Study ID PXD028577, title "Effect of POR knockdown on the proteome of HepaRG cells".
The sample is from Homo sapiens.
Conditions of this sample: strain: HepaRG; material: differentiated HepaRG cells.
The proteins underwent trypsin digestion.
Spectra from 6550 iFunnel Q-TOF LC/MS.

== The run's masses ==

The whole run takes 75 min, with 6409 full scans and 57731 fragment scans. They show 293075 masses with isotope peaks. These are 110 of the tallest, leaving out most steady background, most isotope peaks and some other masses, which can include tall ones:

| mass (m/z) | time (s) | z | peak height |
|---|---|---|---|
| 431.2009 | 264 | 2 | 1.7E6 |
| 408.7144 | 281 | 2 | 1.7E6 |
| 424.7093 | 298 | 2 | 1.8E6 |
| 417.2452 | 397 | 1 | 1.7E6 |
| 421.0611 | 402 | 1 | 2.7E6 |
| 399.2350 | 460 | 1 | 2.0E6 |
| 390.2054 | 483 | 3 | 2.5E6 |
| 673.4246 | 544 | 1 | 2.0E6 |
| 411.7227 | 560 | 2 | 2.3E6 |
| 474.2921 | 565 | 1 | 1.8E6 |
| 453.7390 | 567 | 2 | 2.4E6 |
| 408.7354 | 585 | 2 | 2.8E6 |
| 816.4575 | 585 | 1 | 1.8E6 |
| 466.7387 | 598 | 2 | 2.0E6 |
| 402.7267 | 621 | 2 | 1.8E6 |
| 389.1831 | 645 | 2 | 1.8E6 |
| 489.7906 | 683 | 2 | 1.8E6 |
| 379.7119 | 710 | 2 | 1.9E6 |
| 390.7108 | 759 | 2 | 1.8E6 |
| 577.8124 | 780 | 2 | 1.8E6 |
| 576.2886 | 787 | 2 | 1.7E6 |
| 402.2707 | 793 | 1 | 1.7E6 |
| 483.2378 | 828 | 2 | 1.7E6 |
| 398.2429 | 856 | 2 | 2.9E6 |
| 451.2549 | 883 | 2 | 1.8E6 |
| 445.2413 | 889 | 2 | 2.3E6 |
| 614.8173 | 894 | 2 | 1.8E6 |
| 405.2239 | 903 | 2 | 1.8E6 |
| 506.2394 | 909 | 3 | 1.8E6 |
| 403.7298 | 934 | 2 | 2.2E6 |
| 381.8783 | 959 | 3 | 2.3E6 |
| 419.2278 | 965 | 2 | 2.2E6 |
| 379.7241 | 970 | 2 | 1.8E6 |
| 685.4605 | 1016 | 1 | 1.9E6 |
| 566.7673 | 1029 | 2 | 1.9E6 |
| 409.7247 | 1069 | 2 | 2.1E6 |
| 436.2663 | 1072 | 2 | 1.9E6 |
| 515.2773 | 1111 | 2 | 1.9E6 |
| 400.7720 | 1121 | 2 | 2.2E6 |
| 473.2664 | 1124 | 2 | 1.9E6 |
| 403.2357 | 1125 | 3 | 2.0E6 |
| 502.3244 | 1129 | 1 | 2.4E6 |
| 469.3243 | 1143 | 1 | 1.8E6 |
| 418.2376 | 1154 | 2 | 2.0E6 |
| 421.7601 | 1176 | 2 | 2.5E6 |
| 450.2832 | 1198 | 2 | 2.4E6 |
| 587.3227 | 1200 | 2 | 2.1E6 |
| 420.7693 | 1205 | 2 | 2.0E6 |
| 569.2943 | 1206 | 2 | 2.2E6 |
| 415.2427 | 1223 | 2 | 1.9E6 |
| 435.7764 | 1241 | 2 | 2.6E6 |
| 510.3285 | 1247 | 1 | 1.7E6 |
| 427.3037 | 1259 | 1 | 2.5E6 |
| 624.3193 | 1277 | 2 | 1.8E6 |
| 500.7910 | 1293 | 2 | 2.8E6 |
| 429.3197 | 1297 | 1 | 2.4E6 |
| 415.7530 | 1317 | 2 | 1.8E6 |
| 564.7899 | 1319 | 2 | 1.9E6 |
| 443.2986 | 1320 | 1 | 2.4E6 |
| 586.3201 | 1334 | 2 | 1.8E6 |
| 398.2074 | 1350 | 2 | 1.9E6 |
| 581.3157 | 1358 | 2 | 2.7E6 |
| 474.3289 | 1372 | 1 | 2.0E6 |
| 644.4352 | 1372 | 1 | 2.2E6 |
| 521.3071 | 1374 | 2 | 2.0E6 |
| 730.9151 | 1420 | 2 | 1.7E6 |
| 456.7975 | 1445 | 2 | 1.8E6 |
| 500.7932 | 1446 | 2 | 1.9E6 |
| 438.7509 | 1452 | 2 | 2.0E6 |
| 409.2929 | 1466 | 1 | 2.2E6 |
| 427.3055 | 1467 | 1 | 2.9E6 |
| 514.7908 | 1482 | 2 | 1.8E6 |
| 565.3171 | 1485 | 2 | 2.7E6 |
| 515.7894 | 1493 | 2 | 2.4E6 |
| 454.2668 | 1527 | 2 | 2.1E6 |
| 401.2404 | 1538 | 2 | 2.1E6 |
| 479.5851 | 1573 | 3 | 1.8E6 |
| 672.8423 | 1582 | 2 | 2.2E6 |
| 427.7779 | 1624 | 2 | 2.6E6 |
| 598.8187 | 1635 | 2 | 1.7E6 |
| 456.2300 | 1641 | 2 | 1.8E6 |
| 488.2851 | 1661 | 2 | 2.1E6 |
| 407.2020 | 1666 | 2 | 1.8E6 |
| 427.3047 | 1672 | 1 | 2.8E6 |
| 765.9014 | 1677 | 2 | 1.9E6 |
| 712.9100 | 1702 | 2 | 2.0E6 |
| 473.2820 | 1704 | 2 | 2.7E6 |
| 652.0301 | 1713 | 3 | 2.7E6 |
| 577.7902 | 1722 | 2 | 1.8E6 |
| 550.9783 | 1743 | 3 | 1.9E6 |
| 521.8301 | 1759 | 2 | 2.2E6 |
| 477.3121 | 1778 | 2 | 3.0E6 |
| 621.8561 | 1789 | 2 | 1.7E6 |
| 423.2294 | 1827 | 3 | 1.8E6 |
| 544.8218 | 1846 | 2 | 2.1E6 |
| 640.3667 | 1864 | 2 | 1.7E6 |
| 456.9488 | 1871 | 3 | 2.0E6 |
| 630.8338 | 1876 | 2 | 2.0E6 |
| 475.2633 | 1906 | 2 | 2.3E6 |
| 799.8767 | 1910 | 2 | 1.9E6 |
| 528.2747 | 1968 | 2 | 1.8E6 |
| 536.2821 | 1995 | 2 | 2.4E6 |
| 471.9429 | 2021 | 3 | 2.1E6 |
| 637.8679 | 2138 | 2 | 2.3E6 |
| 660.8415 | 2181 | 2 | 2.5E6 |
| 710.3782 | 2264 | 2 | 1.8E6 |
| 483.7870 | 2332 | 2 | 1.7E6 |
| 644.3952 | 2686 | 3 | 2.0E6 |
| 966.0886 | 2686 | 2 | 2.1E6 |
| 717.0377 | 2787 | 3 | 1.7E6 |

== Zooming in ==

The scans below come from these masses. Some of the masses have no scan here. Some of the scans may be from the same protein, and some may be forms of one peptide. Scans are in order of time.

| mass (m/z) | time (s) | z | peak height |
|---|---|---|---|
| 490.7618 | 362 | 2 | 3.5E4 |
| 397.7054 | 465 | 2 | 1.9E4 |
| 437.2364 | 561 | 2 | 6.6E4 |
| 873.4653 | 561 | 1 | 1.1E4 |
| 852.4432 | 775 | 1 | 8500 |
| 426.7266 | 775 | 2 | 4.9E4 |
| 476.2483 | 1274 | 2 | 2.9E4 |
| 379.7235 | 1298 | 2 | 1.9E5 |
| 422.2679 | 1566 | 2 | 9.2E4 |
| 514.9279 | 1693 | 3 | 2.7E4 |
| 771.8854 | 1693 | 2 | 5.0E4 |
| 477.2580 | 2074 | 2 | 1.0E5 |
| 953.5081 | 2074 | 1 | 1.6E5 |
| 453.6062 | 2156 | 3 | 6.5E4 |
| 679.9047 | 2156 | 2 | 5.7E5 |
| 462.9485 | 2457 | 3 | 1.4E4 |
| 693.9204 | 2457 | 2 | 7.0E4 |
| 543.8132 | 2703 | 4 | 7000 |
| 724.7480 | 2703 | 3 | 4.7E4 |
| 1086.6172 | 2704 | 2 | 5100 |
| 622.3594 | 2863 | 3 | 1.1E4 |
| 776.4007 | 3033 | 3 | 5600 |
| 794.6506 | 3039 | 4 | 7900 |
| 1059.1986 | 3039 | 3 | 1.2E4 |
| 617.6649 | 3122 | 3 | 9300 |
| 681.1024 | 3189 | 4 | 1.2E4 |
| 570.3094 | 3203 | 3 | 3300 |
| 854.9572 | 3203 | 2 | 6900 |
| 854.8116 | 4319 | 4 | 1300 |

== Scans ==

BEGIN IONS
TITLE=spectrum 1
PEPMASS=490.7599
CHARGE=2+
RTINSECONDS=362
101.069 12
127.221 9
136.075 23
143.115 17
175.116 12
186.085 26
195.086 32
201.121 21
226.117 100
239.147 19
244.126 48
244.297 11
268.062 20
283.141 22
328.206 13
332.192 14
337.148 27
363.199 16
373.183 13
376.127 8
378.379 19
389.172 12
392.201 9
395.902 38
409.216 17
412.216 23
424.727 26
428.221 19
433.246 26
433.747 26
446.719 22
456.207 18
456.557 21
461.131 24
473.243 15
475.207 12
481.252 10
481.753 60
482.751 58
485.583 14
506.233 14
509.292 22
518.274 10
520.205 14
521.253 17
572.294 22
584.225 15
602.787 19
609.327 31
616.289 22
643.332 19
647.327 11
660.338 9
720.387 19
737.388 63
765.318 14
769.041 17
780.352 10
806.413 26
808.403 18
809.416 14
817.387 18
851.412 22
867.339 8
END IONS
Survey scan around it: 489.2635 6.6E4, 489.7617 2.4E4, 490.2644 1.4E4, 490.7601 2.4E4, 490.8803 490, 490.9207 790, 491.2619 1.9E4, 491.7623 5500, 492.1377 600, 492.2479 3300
Ions assigned:
- y1 +R, 175.116
- y3 +AY, 409.216
- y5 +TV, 609.327
- y6 +Q, 737.388
- y7++ +K, 433.246
- b2 +DK, 244.126
- b4 +QT, 473.243
- b5 +V, 572.294
- b6 +A, 643.332
- b7 +Y, 806.413
- y7-NH3++, 424.727
- b2-H2O, 226.117
- b4-NH3, 456.207
- p-H2O++, 481.753
- imm Q, 101.069
- imm Y, 136.075
- y7++ 13C, 433.747
Rank 1: DKQTVAYR
Confidence: high, 99%
Other contenders: none
From: Sialate O-acetylesterase (SIAE, Q9HAT2)

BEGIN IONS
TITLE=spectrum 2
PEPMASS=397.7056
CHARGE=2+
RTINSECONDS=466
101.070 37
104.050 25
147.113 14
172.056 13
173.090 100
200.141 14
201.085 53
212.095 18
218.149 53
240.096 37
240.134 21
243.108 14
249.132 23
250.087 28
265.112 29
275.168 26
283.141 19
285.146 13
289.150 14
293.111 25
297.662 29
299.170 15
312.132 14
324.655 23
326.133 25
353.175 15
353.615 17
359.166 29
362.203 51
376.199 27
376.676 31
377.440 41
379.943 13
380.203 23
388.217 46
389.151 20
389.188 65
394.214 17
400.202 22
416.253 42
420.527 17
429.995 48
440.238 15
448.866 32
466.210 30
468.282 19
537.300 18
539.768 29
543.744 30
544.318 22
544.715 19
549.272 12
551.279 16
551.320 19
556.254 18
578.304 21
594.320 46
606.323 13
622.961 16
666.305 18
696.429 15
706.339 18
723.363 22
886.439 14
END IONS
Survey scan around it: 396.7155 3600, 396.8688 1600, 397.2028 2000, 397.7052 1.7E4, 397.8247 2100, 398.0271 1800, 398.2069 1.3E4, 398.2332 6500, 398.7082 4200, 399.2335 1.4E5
Ions assigned:
- y1 +K, 147.113
- y4 +YNL, 537.300
- y5 +G, 594.320
- y5++, 297.662
- y6 +E, 723.363
- b2 +AE, 201.085
- y5-NH3++, 289.150
- y6-NH3, 706.339
- b3-H2O, 240.096
- a2, 173.090
- p-NH3++, 389.188
Rank 1: AEGYNLK
Confidence: fairly high, 85%
Other contenders: anything else [very low, 15%]
From: Serine/threonine-protein phosphatase 2A 55 kDa regulatory subunit B delta isoform (PPP2R2D, Q66LE6)

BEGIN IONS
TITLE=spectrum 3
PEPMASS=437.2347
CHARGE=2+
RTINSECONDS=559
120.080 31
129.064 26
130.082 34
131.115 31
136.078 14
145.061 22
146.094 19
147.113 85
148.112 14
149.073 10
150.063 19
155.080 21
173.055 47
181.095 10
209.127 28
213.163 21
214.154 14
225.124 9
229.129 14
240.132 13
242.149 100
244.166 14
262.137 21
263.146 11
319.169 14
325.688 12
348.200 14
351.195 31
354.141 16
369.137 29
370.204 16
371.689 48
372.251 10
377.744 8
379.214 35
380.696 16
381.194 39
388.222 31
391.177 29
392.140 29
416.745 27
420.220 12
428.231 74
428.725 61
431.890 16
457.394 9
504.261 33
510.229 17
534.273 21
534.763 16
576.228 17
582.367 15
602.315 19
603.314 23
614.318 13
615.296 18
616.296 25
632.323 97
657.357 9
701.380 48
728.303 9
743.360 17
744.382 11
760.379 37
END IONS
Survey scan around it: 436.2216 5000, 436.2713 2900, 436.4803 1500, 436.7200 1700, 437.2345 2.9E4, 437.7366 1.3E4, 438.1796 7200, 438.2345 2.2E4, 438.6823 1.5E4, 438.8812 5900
Ions assigned:
- y1 +K, 147.113
- y2 +D, 262.137
- y3 +E, 391.177
- y4 +L, 504.261
- y5 +Q, 632.323
- y6 +Q, 760.379
- y6++, 380.696
- b2 +LQ, 242.149
- b3 +Q, 370.204
- y5-H2O, 614.318
- y5-NH3, 615.296
- y6-NH3, 743.360
- y6-H2O++, 371.689
- b2-NH3, 225.124
- a2, 214.154
- p-H2O++, 428.231
- p-NH3++, 428.725
Rank 1: LQQLEDK
Confidence: fairly high, 90%
Other contenders: none
From: Alpha-1-antiproteinase (SERPINA1, P34955, Bos taurus), a common contaminant

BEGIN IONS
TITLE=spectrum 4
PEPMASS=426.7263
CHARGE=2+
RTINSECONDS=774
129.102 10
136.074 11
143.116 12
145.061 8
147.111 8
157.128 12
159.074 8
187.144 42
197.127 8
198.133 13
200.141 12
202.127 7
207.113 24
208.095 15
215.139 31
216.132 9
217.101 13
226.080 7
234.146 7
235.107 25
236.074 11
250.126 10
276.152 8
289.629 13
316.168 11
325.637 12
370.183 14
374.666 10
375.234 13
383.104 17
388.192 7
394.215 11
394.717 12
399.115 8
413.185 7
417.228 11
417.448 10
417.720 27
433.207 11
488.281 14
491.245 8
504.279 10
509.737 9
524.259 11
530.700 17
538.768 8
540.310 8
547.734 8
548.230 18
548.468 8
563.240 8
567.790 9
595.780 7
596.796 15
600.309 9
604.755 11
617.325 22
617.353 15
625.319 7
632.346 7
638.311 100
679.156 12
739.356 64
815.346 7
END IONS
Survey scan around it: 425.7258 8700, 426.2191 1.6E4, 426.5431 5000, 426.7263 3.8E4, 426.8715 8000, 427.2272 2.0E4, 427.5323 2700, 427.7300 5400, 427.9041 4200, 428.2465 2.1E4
Ions assigned:
- y1 +K, 147.111
- y2 +S, 234.146
- y4 +QE, 491.245
- y5 +F, 638.311
- y6 +T, 739.356
- y6++, 370.183
- b2 +IT, 215.139
- y1-H2O, 129.102
- y2-H2O, 216.132
- b2-H2O, 197.127
- a2, 187.144
- p-H2O++, 417.720
Rank 1: ITFQESK
Confidence: high, 98%
Other contenders: none
From: Omega-amidase NIT2 (NIT2, Q9NQR4)

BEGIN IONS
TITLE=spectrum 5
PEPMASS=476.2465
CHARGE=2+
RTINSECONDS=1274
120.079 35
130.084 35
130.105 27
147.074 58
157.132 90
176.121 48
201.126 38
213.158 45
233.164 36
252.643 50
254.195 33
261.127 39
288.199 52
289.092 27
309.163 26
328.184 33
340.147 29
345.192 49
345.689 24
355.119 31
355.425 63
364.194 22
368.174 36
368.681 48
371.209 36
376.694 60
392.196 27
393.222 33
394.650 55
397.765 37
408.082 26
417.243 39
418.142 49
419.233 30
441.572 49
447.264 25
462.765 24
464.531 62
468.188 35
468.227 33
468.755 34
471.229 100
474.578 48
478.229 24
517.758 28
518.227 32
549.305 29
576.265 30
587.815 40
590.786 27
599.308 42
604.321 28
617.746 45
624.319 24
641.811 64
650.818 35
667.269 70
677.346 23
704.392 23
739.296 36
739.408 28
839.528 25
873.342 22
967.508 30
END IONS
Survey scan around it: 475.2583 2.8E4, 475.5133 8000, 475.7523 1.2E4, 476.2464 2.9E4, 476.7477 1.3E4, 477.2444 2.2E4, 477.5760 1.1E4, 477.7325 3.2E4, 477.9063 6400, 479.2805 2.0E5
Ions assigned: no assignments
Rank 1: no reliable match

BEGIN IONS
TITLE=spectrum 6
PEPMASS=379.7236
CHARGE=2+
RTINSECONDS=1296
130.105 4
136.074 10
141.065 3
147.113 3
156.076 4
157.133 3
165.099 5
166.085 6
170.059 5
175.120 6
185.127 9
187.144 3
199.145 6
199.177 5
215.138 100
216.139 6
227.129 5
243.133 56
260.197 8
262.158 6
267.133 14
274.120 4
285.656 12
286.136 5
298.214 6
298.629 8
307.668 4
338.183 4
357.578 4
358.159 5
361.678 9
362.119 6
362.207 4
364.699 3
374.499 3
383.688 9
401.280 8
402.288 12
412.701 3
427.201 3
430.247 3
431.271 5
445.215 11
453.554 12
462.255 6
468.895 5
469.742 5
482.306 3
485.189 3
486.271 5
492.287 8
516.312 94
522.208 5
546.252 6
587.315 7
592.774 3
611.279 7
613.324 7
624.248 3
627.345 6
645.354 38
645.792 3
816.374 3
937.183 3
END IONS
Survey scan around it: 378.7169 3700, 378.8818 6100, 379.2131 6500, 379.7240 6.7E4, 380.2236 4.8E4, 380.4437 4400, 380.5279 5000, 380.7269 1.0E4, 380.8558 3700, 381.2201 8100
Ions assigned:
- y1 +K, 147.113
- y2 +I, 260.197
- y5 +QAG, 516.312
- y6 +E, 645.354
- b2 +LE, 243.133
- y6-H2O, 627.345
- a2, 215.138
Rank 1: LEQAGIK
Confidence: medium, 70%
Other contenders: anything else [very low, 30%]
From: Isoform 3 of LIM and calponin homology domains-containing protein 1 (LIMCH1, Q9UPQ0-3), if the peptide is right

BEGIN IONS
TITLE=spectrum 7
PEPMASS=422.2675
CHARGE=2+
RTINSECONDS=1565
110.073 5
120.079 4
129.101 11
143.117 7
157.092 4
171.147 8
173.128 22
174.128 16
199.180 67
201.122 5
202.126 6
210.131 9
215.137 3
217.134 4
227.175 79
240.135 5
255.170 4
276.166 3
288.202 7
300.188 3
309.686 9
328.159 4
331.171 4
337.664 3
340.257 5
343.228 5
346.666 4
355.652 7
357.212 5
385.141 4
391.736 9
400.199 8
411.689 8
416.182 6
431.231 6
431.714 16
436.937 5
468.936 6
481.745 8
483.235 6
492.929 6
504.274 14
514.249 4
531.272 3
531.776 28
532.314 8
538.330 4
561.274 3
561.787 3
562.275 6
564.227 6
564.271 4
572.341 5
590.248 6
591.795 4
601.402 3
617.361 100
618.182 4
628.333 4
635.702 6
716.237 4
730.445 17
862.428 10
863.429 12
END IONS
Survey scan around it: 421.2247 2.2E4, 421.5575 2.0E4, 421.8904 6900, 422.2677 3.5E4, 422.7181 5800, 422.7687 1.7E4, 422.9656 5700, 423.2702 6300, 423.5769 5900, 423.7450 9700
Ions assigned: no assignments
Rank 1: unknown

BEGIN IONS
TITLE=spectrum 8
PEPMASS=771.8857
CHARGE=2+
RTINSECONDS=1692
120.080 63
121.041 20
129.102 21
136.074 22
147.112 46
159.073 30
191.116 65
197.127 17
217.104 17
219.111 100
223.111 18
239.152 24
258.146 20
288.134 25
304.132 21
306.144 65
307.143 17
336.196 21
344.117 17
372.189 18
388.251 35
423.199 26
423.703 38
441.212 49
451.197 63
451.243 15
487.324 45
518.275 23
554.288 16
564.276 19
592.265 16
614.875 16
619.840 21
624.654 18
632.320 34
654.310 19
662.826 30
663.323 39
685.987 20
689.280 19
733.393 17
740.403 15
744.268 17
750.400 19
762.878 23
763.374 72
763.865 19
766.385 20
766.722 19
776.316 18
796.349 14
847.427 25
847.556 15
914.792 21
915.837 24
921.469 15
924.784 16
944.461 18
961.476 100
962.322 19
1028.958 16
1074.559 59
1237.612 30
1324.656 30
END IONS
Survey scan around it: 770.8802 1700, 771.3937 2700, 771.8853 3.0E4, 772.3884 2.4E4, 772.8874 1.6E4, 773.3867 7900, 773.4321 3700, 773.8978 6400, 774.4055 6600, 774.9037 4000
Ions assigned:
- y1 +K, 147.112
- y3 +LQ, 388.251
- y4 +V, 487.324
- y6 +DM, 733.393
- y7 +N, 847.427
- y8 +N, 961.476
- y9 +I, 1074.559
- y10 +Y, 1237.612
- y11 +S, 1324.656
- y11++, 662.826
- b2 +FA, 219.111
- b3 +S, 306.144
- y1-H2O, 129.102
- y2-NH3, 258.146
- y8-NH3, 944.461
- y11-NH3++, 654.310
- b3-H2O, 288.134
- b4-H2O, 451.197
- b5-H2O, 564.276
- a2, 191.116
- p-H2O++, 762.878
- p-NH3++, 763.374
- internal NND, 344.117
- imm F, 120.080
- imm Y, 136.074
- y11++ 13C, 663.323
Rank 1: FASYINNDMVLQK
Confidence: high, 99%
Other contenders: none
From: Sialate O-acetylesterase (SIAE, Q9HAT2)

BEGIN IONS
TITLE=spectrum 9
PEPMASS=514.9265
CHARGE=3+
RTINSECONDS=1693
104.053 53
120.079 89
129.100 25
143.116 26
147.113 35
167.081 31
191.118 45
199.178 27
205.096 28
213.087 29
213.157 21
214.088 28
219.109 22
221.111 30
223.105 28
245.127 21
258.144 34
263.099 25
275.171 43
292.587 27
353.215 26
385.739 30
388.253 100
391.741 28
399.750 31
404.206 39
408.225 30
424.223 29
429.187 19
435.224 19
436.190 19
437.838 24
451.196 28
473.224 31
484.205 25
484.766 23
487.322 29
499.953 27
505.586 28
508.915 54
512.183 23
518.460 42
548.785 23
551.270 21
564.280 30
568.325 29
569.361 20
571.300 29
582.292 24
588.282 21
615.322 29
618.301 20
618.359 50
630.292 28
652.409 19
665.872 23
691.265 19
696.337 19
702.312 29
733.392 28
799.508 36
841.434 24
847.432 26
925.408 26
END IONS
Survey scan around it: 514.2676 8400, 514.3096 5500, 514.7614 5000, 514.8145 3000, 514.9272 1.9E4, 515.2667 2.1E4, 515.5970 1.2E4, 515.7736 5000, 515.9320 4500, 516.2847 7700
The same neutral mass as scan 8, in a different charge state and at about the same time. Recurring here: scan 8's b2, y1, y3, y4, y6 and y7.
Ions assigned:
- y1 +K, 147.113
- y2 +Q, 275.171
- y3 +L, 388.253
- y4 +V, 487.322
- y5 +M, 618.359
- y6 +D, 733.392
- y7 +N, 847.432
- y7++, 424.223
- b2 +FA, 219.109
- b5 +SYI, 582.292
- b6 +N, 696.337
- b8 +ND, 925.408
- y1-H2O, 129.100
- y2-NH3, 258.144
- b4-H2O, 451.196
- b5-H2O, 564.280
- a2, 191.118
- p-H2O+++, 508.915
- internal ASYI, 435.224
- imm M, 104.053
- imm F, 120.079
Rank 1: FASYINNDMVLQK
Confidence: high, 99%
Other contenders: none
From: Sialate O-acetylesterase (SIAE, Q9HAT2)

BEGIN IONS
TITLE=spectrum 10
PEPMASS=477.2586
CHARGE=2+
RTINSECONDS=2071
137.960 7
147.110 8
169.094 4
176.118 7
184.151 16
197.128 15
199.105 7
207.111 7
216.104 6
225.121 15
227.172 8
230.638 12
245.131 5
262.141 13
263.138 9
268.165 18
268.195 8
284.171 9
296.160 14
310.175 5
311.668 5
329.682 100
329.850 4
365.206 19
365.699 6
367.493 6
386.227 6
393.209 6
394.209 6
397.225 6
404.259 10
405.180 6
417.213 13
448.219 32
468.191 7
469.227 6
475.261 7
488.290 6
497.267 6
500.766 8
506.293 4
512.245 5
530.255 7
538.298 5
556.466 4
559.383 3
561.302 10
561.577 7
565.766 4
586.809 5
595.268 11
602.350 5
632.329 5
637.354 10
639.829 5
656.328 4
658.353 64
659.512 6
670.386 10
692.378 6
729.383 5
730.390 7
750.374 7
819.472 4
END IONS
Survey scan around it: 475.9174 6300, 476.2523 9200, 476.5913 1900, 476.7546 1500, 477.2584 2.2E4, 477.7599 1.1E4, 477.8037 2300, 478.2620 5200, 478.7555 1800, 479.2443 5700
Ions assigned:
- y1 +K, 147.110
- y2 +D, 262.141
- y3 +W, 448.219
- y4 +I, 561.302
- y5 +P, 658.353
- y5++, 329.682
- y6 +A, 729.383
- y6++, 365.206
- b2 +(-17.03)-QL, 225.121
- b3 +A, 296.160
- b4 +P, 393.209
- b5 +I, 506.293
- b6 +W, 692.378
- b2-H2O, 207.111
- b5-H2O, 488.290
- a2, 197.128
- a3, 268.165
- internal PIW, 397.225
- internal PIWD, 512.245
Rank 1: (-17.03)-QLAPIWDK
Confidence: high, 99%
Other contenders: none
From: Protein disulfide-isomerase (P4HB, P07237)

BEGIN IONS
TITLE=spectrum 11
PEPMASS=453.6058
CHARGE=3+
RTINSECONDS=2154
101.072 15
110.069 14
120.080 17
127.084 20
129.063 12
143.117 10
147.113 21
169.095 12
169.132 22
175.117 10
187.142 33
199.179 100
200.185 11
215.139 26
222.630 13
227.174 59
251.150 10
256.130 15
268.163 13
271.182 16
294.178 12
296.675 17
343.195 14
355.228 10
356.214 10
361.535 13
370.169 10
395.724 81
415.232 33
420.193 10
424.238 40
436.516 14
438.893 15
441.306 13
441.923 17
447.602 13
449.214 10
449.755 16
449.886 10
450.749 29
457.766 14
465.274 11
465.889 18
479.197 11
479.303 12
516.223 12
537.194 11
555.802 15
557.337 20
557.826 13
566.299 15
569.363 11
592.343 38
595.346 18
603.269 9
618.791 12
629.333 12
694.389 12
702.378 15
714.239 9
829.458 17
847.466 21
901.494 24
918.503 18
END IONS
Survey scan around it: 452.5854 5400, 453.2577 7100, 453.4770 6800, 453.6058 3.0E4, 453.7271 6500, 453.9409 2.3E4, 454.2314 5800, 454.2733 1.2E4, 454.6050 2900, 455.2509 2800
Ions assigned:
- y1 +K, 147.113
- y2 +F, 294.178
- y5 +NAI, 592.343
- y5++, 296.675
- y7++ +PT, 395.724
- y8 +G, 847.466
- y8++, 424.238
- y9 +A, 918.503
- b2 +II, 227.174
- b4 +TL, 441.306
- b6 +AG, 569.363
- y8-H2O, 829.458
- y8-H2O++, 415.232
- y9-H2O++, 450.749
- a2, 199.179
- p-H2O+++, 447.602
- internal IT-CO, 187.142
- internal IT, 215.139
- internal GPT, 256.130
- internal TLAG, 343.195
- internal GPTN, 370.169
- imm F, 120.080
Rank 1: IITLAGPTNAIFK
Confidence: high, 99%
Other contenders: none
From: Poly(rC)-binding protein 2 (PCBP2, Q15366)

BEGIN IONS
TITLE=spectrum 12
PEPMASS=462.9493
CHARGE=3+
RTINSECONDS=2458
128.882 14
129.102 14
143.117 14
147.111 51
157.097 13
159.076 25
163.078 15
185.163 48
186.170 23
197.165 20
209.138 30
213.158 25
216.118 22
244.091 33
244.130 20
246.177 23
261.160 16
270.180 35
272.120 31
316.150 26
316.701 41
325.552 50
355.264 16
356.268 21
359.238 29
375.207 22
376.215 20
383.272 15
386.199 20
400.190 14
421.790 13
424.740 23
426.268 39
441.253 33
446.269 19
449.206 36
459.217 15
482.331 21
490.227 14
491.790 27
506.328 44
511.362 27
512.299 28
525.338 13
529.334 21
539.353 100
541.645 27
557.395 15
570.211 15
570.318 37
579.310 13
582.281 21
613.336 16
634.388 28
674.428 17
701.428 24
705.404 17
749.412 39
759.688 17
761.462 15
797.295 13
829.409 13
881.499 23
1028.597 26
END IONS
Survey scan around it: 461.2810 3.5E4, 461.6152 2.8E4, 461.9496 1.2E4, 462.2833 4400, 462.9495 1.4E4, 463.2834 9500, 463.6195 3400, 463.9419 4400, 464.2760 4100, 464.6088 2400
Ions assigned:
- y1 +K, 147.111
- y2 +V, 246.177
- y4 +FL, 506.328
- y5 +Q, 634.388
- y6 +D, 749.412
- y6++, 375.207
- y7++ +V, 424.740
- b2 +IV, 213.158
- b3 +G, 270.180
- b4 +L, 383.272
- b5 +V, 482.331
- b6 +G, 539.353
- b9 +VDQ, 881.499
- y1-H2O, 129.102
- a2, 185.163
- internal GVD, 272.120
- internal VDQF, 490.227
Rank 1: IVGLVGVDQFLVK
Confidence: high, 99%
Other contenders: none
From: Elongation factor 2 (EEF2, P13639)

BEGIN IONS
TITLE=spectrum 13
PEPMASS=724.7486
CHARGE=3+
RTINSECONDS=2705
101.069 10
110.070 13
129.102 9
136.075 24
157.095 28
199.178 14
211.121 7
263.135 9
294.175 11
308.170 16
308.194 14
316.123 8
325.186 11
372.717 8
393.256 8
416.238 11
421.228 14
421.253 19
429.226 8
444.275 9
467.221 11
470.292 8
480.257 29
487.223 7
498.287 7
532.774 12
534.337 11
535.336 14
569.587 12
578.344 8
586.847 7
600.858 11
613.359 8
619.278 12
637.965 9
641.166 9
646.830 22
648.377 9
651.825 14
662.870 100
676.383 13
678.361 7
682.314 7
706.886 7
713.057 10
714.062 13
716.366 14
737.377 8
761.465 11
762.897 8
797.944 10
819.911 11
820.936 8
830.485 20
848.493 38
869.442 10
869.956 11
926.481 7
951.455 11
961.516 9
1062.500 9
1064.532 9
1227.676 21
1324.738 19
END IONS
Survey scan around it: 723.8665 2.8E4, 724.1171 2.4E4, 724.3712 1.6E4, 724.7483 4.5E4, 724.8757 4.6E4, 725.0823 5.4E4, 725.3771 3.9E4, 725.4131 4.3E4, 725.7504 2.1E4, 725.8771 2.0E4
Ions assigned:
- y3 +WFK, 480.257
- y5 +PV, 676.383
- y10, 1227.676
- y11 +P, 1324.738
- y11++, 662.870
- b3 +VAH, 308.170
- b4 +I, 421.253
- b5 +L, 534.337
- b6 +N, 648.377
- b7 +I, 761.465
- b8 +S, 848.493
- b11++ +PPL, 578.344
- y1-H2O, 129.102
- b7-NH3++, 372.717
- b8-H2O, 830.485
- b8-NH3++, 416.238
- a4, 393.256
- internal PPL, 308.194
- internal PLN, 325.186
- imm H, 110.070
Rank 1: VAHILNISPPLNLNPVWFK
Confidence: high, 99%
Other contenders: none
From: Hydroxysteroid dehydrogenase-like protein 2 (HSDL2, Q6YN16)

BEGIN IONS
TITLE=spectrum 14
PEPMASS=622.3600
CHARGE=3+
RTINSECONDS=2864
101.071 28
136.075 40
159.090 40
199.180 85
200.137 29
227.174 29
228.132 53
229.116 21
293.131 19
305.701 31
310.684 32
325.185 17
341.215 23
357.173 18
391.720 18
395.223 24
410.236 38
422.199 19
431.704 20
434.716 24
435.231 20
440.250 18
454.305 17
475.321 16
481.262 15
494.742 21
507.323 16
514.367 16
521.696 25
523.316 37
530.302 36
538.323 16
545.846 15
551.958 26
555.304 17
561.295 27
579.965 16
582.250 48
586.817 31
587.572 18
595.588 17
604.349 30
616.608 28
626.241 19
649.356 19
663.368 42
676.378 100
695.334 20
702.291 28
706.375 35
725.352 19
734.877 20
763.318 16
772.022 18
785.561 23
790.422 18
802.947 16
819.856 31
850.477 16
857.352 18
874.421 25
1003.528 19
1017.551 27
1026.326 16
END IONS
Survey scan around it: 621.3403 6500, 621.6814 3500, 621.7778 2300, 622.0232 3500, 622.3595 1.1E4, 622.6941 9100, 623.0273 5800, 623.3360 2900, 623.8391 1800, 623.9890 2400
Relative to scan 13, the neutral mass is about 307.17 Da lighter. The peaks in common include that scan's y5. Shifted by that mass: that scan's b5 to 227.174 (b2 here), b6 to 341.215 (b3 here), b7 to 454.305 (b4 here), y11 to 1017.551 (y8 here).
Ions assigned:
- y5, 676.378
- y6 +N, 790.422
- y8 +NL, 1017.551
- b2 +IL, 227.174
- b3 +N, 341.215
- b4 +I, 454.305
- b5-H2O, 523.316
- a2, 199.180
- internal PLN, 325.185
- imm W, 159.090
Rank 1: ILNISPPLNLNPVWFK
Confidence: medium, 75%
Other contenders: anything else [very low, 25%]
From: Hydroxysteroid dehydrogenase-like protein 2 (HSDL2, Q6YN16), if the peptide is right

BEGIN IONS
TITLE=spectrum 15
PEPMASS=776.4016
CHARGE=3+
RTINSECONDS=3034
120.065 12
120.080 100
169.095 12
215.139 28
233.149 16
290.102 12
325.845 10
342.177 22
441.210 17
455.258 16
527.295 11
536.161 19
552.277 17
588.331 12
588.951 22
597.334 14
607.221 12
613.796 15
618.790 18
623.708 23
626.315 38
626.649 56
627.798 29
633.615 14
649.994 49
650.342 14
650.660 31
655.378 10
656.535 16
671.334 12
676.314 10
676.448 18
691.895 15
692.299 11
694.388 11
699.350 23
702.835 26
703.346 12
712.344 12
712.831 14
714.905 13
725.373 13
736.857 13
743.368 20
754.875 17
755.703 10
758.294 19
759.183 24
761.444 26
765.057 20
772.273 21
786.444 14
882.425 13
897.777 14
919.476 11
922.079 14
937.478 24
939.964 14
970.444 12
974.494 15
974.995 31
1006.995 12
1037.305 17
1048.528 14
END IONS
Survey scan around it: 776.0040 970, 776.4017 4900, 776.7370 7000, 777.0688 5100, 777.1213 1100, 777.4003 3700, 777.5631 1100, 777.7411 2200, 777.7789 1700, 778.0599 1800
Ions assigned:
- y1 +T, 120.065
- y2 +I, 233.149
- b11++, 627.798
- b12++ +P, 676.314
- b16++, 882.425
- b18++ +IA, 974.494
- y2-H2O, 215.139
- b11-H2O++, 618.790
- b13-H2O++, 702.835
- b13-NH3++, 703.346
- internal PPF, 342.177
- imm F, 120.080
- b18++ 13C, 974.995
Rank 1: QC(+57.02)PLYHPSSALPAPPFIAFIT
Confidence: low, 50%
Other contenders: anything else [low, 50%]
From: Sialate O-acetylesterase (SIAE, Q9HAT2), if the peptide is right

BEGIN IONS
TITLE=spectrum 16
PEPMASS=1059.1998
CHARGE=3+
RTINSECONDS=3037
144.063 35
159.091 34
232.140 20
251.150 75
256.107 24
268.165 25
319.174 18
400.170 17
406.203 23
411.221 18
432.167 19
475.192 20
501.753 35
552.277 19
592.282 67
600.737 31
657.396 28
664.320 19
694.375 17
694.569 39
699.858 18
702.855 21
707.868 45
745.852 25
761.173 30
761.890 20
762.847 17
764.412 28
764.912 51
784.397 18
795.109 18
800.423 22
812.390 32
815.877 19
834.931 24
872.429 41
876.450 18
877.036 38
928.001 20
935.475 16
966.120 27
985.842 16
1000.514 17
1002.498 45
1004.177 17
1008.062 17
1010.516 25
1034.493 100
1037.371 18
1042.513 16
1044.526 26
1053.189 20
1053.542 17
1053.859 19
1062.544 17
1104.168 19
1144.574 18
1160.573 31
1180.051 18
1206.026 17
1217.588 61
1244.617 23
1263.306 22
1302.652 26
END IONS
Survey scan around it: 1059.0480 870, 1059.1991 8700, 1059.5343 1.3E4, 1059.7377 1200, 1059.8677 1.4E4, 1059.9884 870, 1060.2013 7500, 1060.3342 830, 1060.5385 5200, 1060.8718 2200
Ions assigned:
- y2 +GR, 232.140
- y3 +S, 319.174
- y4 +S, 406.203
- y5 +W, 592.282
- y9, 1002.498
- y9++, 501.753
- y10++ +T, 552.277
- y11 +G, 1160.573
- y12 +G, 1217.588
- y14++ +SW, 745.852
- b2 +HL, 251.150
- b8, 1034.493
- b10 +PI, 1244.617
- b12++ +GL, 707.868
- b13++ +I, 764.412
- y16-H2O++, 815.877
- y17-H2O++, 872.429
- y21-H2O++, 1062.544
- y22-NH3++, 1144.574
- b15-NH3++, 834.931
- p-H2O+++, 1053.189
- internal PIG, 268.165
- internal PIEA, 411.221
- imm W, 159.091
- b13++ 13C, 764.912
Rank 1: HLYDTLQYPIGLIASSWGGTPIEAWSSGR
Confidence: high, 98%
Other contenders: none
From: Sialate O-acetylesterase (SIAE, Q9HAT2)

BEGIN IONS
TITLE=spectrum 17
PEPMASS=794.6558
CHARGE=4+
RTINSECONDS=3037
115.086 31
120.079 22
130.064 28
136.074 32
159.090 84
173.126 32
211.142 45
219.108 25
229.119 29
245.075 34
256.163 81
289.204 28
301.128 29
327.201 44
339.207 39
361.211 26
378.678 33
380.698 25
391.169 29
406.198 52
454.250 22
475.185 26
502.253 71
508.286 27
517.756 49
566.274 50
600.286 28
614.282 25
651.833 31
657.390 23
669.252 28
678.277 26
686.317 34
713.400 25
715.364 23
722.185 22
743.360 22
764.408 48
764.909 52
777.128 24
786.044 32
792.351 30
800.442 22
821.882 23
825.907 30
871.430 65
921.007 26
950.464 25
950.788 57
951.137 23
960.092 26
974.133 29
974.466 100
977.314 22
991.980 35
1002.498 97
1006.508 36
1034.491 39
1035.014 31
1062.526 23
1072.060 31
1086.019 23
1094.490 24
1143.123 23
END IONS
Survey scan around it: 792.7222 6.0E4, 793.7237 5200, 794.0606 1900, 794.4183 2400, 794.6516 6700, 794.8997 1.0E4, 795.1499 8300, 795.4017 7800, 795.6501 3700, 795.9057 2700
The same neutral mass as scan 16, at another charge and at about the same time. Shared peaks include scan 16's b8, b13++, y4 and y9.
Ions assigned:
- y4, 406.198
- y7 +EAW, 792.351
- y9 +PI, 1002.498
- b6, 743.360
- b7 +Q, 871.430
- b8 +Y, 1034.491
- b8++, 517.756
- b9++ +P, 566.274
- b13++, 764.408
- y12-H2O++, 600.286
- y21-H2O++, 1062.526
- internal WGG, 301.128
- imm Y, 136.074
- imm W, 159.090
- b13++ 13C, 764.909
Rank 1: HLYDTLQYPIGLIASSWGGTPIEAWSSGR
Confidence: fairly high, 90%
Other contenders: none
From: Sialate O-acetylesterase (SIAE, Q9HAT2)

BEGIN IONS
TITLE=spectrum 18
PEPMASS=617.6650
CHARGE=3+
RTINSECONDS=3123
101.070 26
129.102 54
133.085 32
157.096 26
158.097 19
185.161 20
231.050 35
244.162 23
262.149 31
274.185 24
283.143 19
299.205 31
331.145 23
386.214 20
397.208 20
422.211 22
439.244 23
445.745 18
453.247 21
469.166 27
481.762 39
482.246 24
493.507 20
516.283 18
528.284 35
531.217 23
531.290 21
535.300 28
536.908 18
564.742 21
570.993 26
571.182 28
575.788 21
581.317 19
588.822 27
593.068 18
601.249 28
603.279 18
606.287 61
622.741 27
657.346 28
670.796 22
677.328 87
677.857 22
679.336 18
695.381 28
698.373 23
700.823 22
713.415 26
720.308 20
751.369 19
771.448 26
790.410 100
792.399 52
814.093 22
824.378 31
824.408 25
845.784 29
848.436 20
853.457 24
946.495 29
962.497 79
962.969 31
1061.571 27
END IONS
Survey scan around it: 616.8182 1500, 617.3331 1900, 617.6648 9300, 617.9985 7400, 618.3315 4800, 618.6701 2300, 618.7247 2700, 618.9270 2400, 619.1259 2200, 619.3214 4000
Ions assigned: no assignments
Rank 1: none found

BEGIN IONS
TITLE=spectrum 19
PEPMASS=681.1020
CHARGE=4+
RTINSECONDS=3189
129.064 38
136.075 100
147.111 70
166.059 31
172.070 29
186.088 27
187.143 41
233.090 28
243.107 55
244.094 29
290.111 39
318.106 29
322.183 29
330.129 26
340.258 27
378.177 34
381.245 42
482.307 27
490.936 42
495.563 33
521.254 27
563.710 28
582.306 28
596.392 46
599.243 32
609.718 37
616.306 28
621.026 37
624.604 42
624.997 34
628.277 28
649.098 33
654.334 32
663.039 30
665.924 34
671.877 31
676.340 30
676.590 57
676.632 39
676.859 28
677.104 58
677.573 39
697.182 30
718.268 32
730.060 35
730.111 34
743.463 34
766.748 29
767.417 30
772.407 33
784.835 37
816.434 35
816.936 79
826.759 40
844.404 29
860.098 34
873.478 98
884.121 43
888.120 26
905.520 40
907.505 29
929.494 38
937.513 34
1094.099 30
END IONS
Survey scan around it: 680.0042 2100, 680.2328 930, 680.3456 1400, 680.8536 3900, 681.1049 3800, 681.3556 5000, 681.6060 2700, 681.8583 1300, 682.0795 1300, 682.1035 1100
Ions assigned:
- y1 +K, 147.111
- y4 +HVV, 482.307
- y7 +YFL, 905.520
- y13++, 816.936
- y14++ +L, 873.478
- y15++ +Q, 937.513
- y16+++ +L, 663.039
- y18++ +EA, 1094.099
- y22+++, 884.121
- b2 +AG, 129.064
- b3 +N, 243.107
- b15++, 844.404
- b7-NH3, 718.268
- p-H2O++++, 676.590
- internal EEA, 330.129
- imm Y, 136.075
Rank 1: AGNYEEALQLYQHAVQ(+0.98)YFLHVVK
Confidence: low, 40%
Other contenders: AGNYEEALQLYQ(+0.98)HAVQYFLHVVK [very low, 35%]; AGNYEEALQLYQHAVQYFLHVVK selected as M+1 [very low, 10%]; anything else [very low, 15%]
From: Vacuolar protein sorting-associated protein 4B (VPS4B, O75351)

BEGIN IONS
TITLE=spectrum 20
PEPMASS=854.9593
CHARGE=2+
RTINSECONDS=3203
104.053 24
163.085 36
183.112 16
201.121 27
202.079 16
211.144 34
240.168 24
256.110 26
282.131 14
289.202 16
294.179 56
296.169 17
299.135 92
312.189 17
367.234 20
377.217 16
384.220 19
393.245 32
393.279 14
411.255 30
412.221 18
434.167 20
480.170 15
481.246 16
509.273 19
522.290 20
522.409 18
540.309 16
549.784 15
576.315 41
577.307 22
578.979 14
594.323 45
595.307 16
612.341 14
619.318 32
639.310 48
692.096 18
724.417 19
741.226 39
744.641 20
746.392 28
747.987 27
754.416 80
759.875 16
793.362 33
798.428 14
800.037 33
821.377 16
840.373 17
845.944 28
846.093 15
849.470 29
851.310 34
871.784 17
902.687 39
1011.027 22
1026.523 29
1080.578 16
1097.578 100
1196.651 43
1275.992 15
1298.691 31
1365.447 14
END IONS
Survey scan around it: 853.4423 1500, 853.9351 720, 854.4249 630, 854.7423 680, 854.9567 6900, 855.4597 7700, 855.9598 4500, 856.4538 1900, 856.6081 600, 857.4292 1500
Ions assigned:
- y9, 1097.578
- y10 +V, 1196.651
- y13++ +PLT, 754.416
- b2 +NS, 202.079
- b3 +P, 299.135
- b4 +L, 412.221
- b6 +TV, 612.341
- b6-H2O, 594.323
- b6-NH3, 595.307
- p-H2O++, 845.944
- imm M, 104.053
Rank 1: NSPLTVPMFLSLFSR
Confidence: fairly high, 90%
Other contenders: none
From: Myb-binding protein 1A (MYBBP1A, Q9BQG0)

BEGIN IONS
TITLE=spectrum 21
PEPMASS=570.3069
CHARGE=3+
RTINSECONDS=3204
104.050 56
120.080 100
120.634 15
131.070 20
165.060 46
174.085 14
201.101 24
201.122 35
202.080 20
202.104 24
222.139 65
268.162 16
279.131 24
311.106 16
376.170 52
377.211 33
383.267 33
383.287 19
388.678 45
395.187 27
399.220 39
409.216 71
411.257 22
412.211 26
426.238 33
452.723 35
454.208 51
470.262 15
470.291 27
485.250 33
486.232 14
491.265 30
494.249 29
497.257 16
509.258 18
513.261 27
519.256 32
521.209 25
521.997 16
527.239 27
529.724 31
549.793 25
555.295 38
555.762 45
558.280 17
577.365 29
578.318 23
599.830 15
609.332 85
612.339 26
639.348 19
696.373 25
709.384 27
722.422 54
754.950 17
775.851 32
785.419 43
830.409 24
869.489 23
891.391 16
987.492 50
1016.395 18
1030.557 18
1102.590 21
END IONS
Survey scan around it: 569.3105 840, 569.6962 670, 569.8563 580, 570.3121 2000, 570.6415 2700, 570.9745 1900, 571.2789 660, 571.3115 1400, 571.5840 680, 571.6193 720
Same neutral mass as scan 20, at another charge and at about the same time. Shared peaks include that scan's b2, b4 and b6.
Ions assigned:
- y3 +FSR, 409.216
- y5 +SL, 609.332
- y6 +L, 722.422
- y7 +F, 869.489
- b2 +NS, 202.080
- b4 +PL, 412.211
- b5 +T, 513.261
- b6 +V, 612.339
- b7 +P, 709.384
- b9 +MF, 987.492
- y7-H2O++, 426.238
- b4-NH3, 395.187
- a2, 174.085
- internal PMF, 376.170
- internal SPLT, 399.220
- internal PLTV, 411.257
- internal PLTVPM, 639.348
- imm M, 104.050
- imm F, 120.080
Rank 1: NSPLTVPMFLSLFSR
Confidence: high, 99%
Other contenders: none
From: Myb-binding protein 1A (MYBBP1A, Q9BQG0)

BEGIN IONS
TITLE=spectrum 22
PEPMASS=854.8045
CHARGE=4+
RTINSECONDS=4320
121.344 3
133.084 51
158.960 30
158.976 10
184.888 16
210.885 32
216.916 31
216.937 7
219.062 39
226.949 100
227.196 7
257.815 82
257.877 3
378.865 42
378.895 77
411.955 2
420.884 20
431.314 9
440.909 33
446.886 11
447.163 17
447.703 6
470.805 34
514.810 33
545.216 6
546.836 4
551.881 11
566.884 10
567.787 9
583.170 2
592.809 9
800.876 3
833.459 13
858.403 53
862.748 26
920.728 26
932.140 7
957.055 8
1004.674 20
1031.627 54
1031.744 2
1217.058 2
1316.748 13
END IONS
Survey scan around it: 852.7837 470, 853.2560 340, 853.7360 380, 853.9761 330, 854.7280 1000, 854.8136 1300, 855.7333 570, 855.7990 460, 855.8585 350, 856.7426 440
Ions assigned: no assignments
Rank 1: no confident match

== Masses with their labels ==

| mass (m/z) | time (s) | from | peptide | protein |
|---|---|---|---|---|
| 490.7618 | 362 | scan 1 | DKQTVAYR | SIAE |
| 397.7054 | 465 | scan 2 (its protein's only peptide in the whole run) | AEGYNLK | PPP2R2D (rests on one peptide) |
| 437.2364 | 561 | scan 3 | LQQLEDK | SERPINA1 of Bos taurus, a contaminant |
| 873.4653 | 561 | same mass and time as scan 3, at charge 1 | LQQLEDK | SERPINA1 of Bos taurus, a contaminant |
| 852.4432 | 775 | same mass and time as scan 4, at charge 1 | ITFQESK | NIT2 |
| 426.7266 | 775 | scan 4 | ITFQESK | NIT2 |
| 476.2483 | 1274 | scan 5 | not assigned | - |
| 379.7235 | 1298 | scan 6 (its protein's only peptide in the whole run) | LEQAGIK (uncertain) | LIMCH1, if the peptide is right (rests on one peptide) |
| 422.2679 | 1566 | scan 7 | not assigned | - |
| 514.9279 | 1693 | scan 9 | FASYINNDMVLQK | SIAE |
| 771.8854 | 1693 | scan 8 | FASYINNDMVLQK | SIAE |
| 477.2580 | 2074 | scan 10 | (-17.03)-QLAPIWDK | P4HB |
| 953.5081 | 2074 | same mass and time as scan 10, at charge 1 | (-17.03)-QLAPIWDK | P4HB |
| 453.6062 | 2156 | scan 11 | IITLAGPTNAIFK | PCBP2 |
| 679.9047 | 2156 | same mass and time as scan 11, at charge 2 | IITLAGPTNAIFK | PCBP2 |
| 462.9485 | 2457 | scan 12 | IVGLVGVDQFLVK | EEF2 |
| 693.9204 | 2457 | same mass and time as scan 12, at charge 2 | IVGLVGVDQFLVK | EEF2 |
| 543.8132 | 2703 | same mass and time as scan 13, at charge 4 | VAHILNISPPLNLNPVWFK | HSDL2 |
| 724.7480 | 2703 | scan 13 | VAHILNISPPLNLNPVWFK | HSDL2 |
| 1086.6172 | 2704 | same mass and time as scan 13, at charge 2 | VAHILNISPPLNLNPVWFK | HSDL2 |
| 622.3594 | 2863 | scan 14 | ILNISPPLNLNPVWFK (uncertain) | HSDL2, if the peptide is right |
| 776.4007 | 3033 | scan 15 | QC(+57.02)PLYHPSSALPAPPFIAFIT (uncertain) | SIAE, if the peptide is right |
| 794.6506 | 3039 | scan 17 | HLYDTLQYPIGLIASSWGGTPIEAWSSGR | SIAE |
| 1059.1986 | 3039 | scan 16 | HLYDTLQYPIGLIASSWGGTPIEAWSSGR | SIAE |
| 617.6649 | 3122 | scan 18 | not assigned | - |
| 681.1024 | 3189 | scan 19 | AGNYEEALQLYQHAVQ(+0.98)YFLHVVK (modification uncertain) | VPS4B |
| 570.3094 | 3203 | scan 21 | NSPLTVPMFLSLFSR | MYBBP1A |
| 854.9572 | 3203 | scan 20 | NSPLTVPMFLSLFSR | MYBBP1A |
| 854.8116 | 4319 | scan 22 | not assigned | - |

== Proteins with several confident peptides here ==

- Scans 1, 8, 9, 16 and 17: 3 peptides of Sialate O-acetylesterase (SIAE, Q9HAT2). These scans cover residues 28-40, 202-230 and 380-387 of its 523 residues. Scan 15 may belong here too.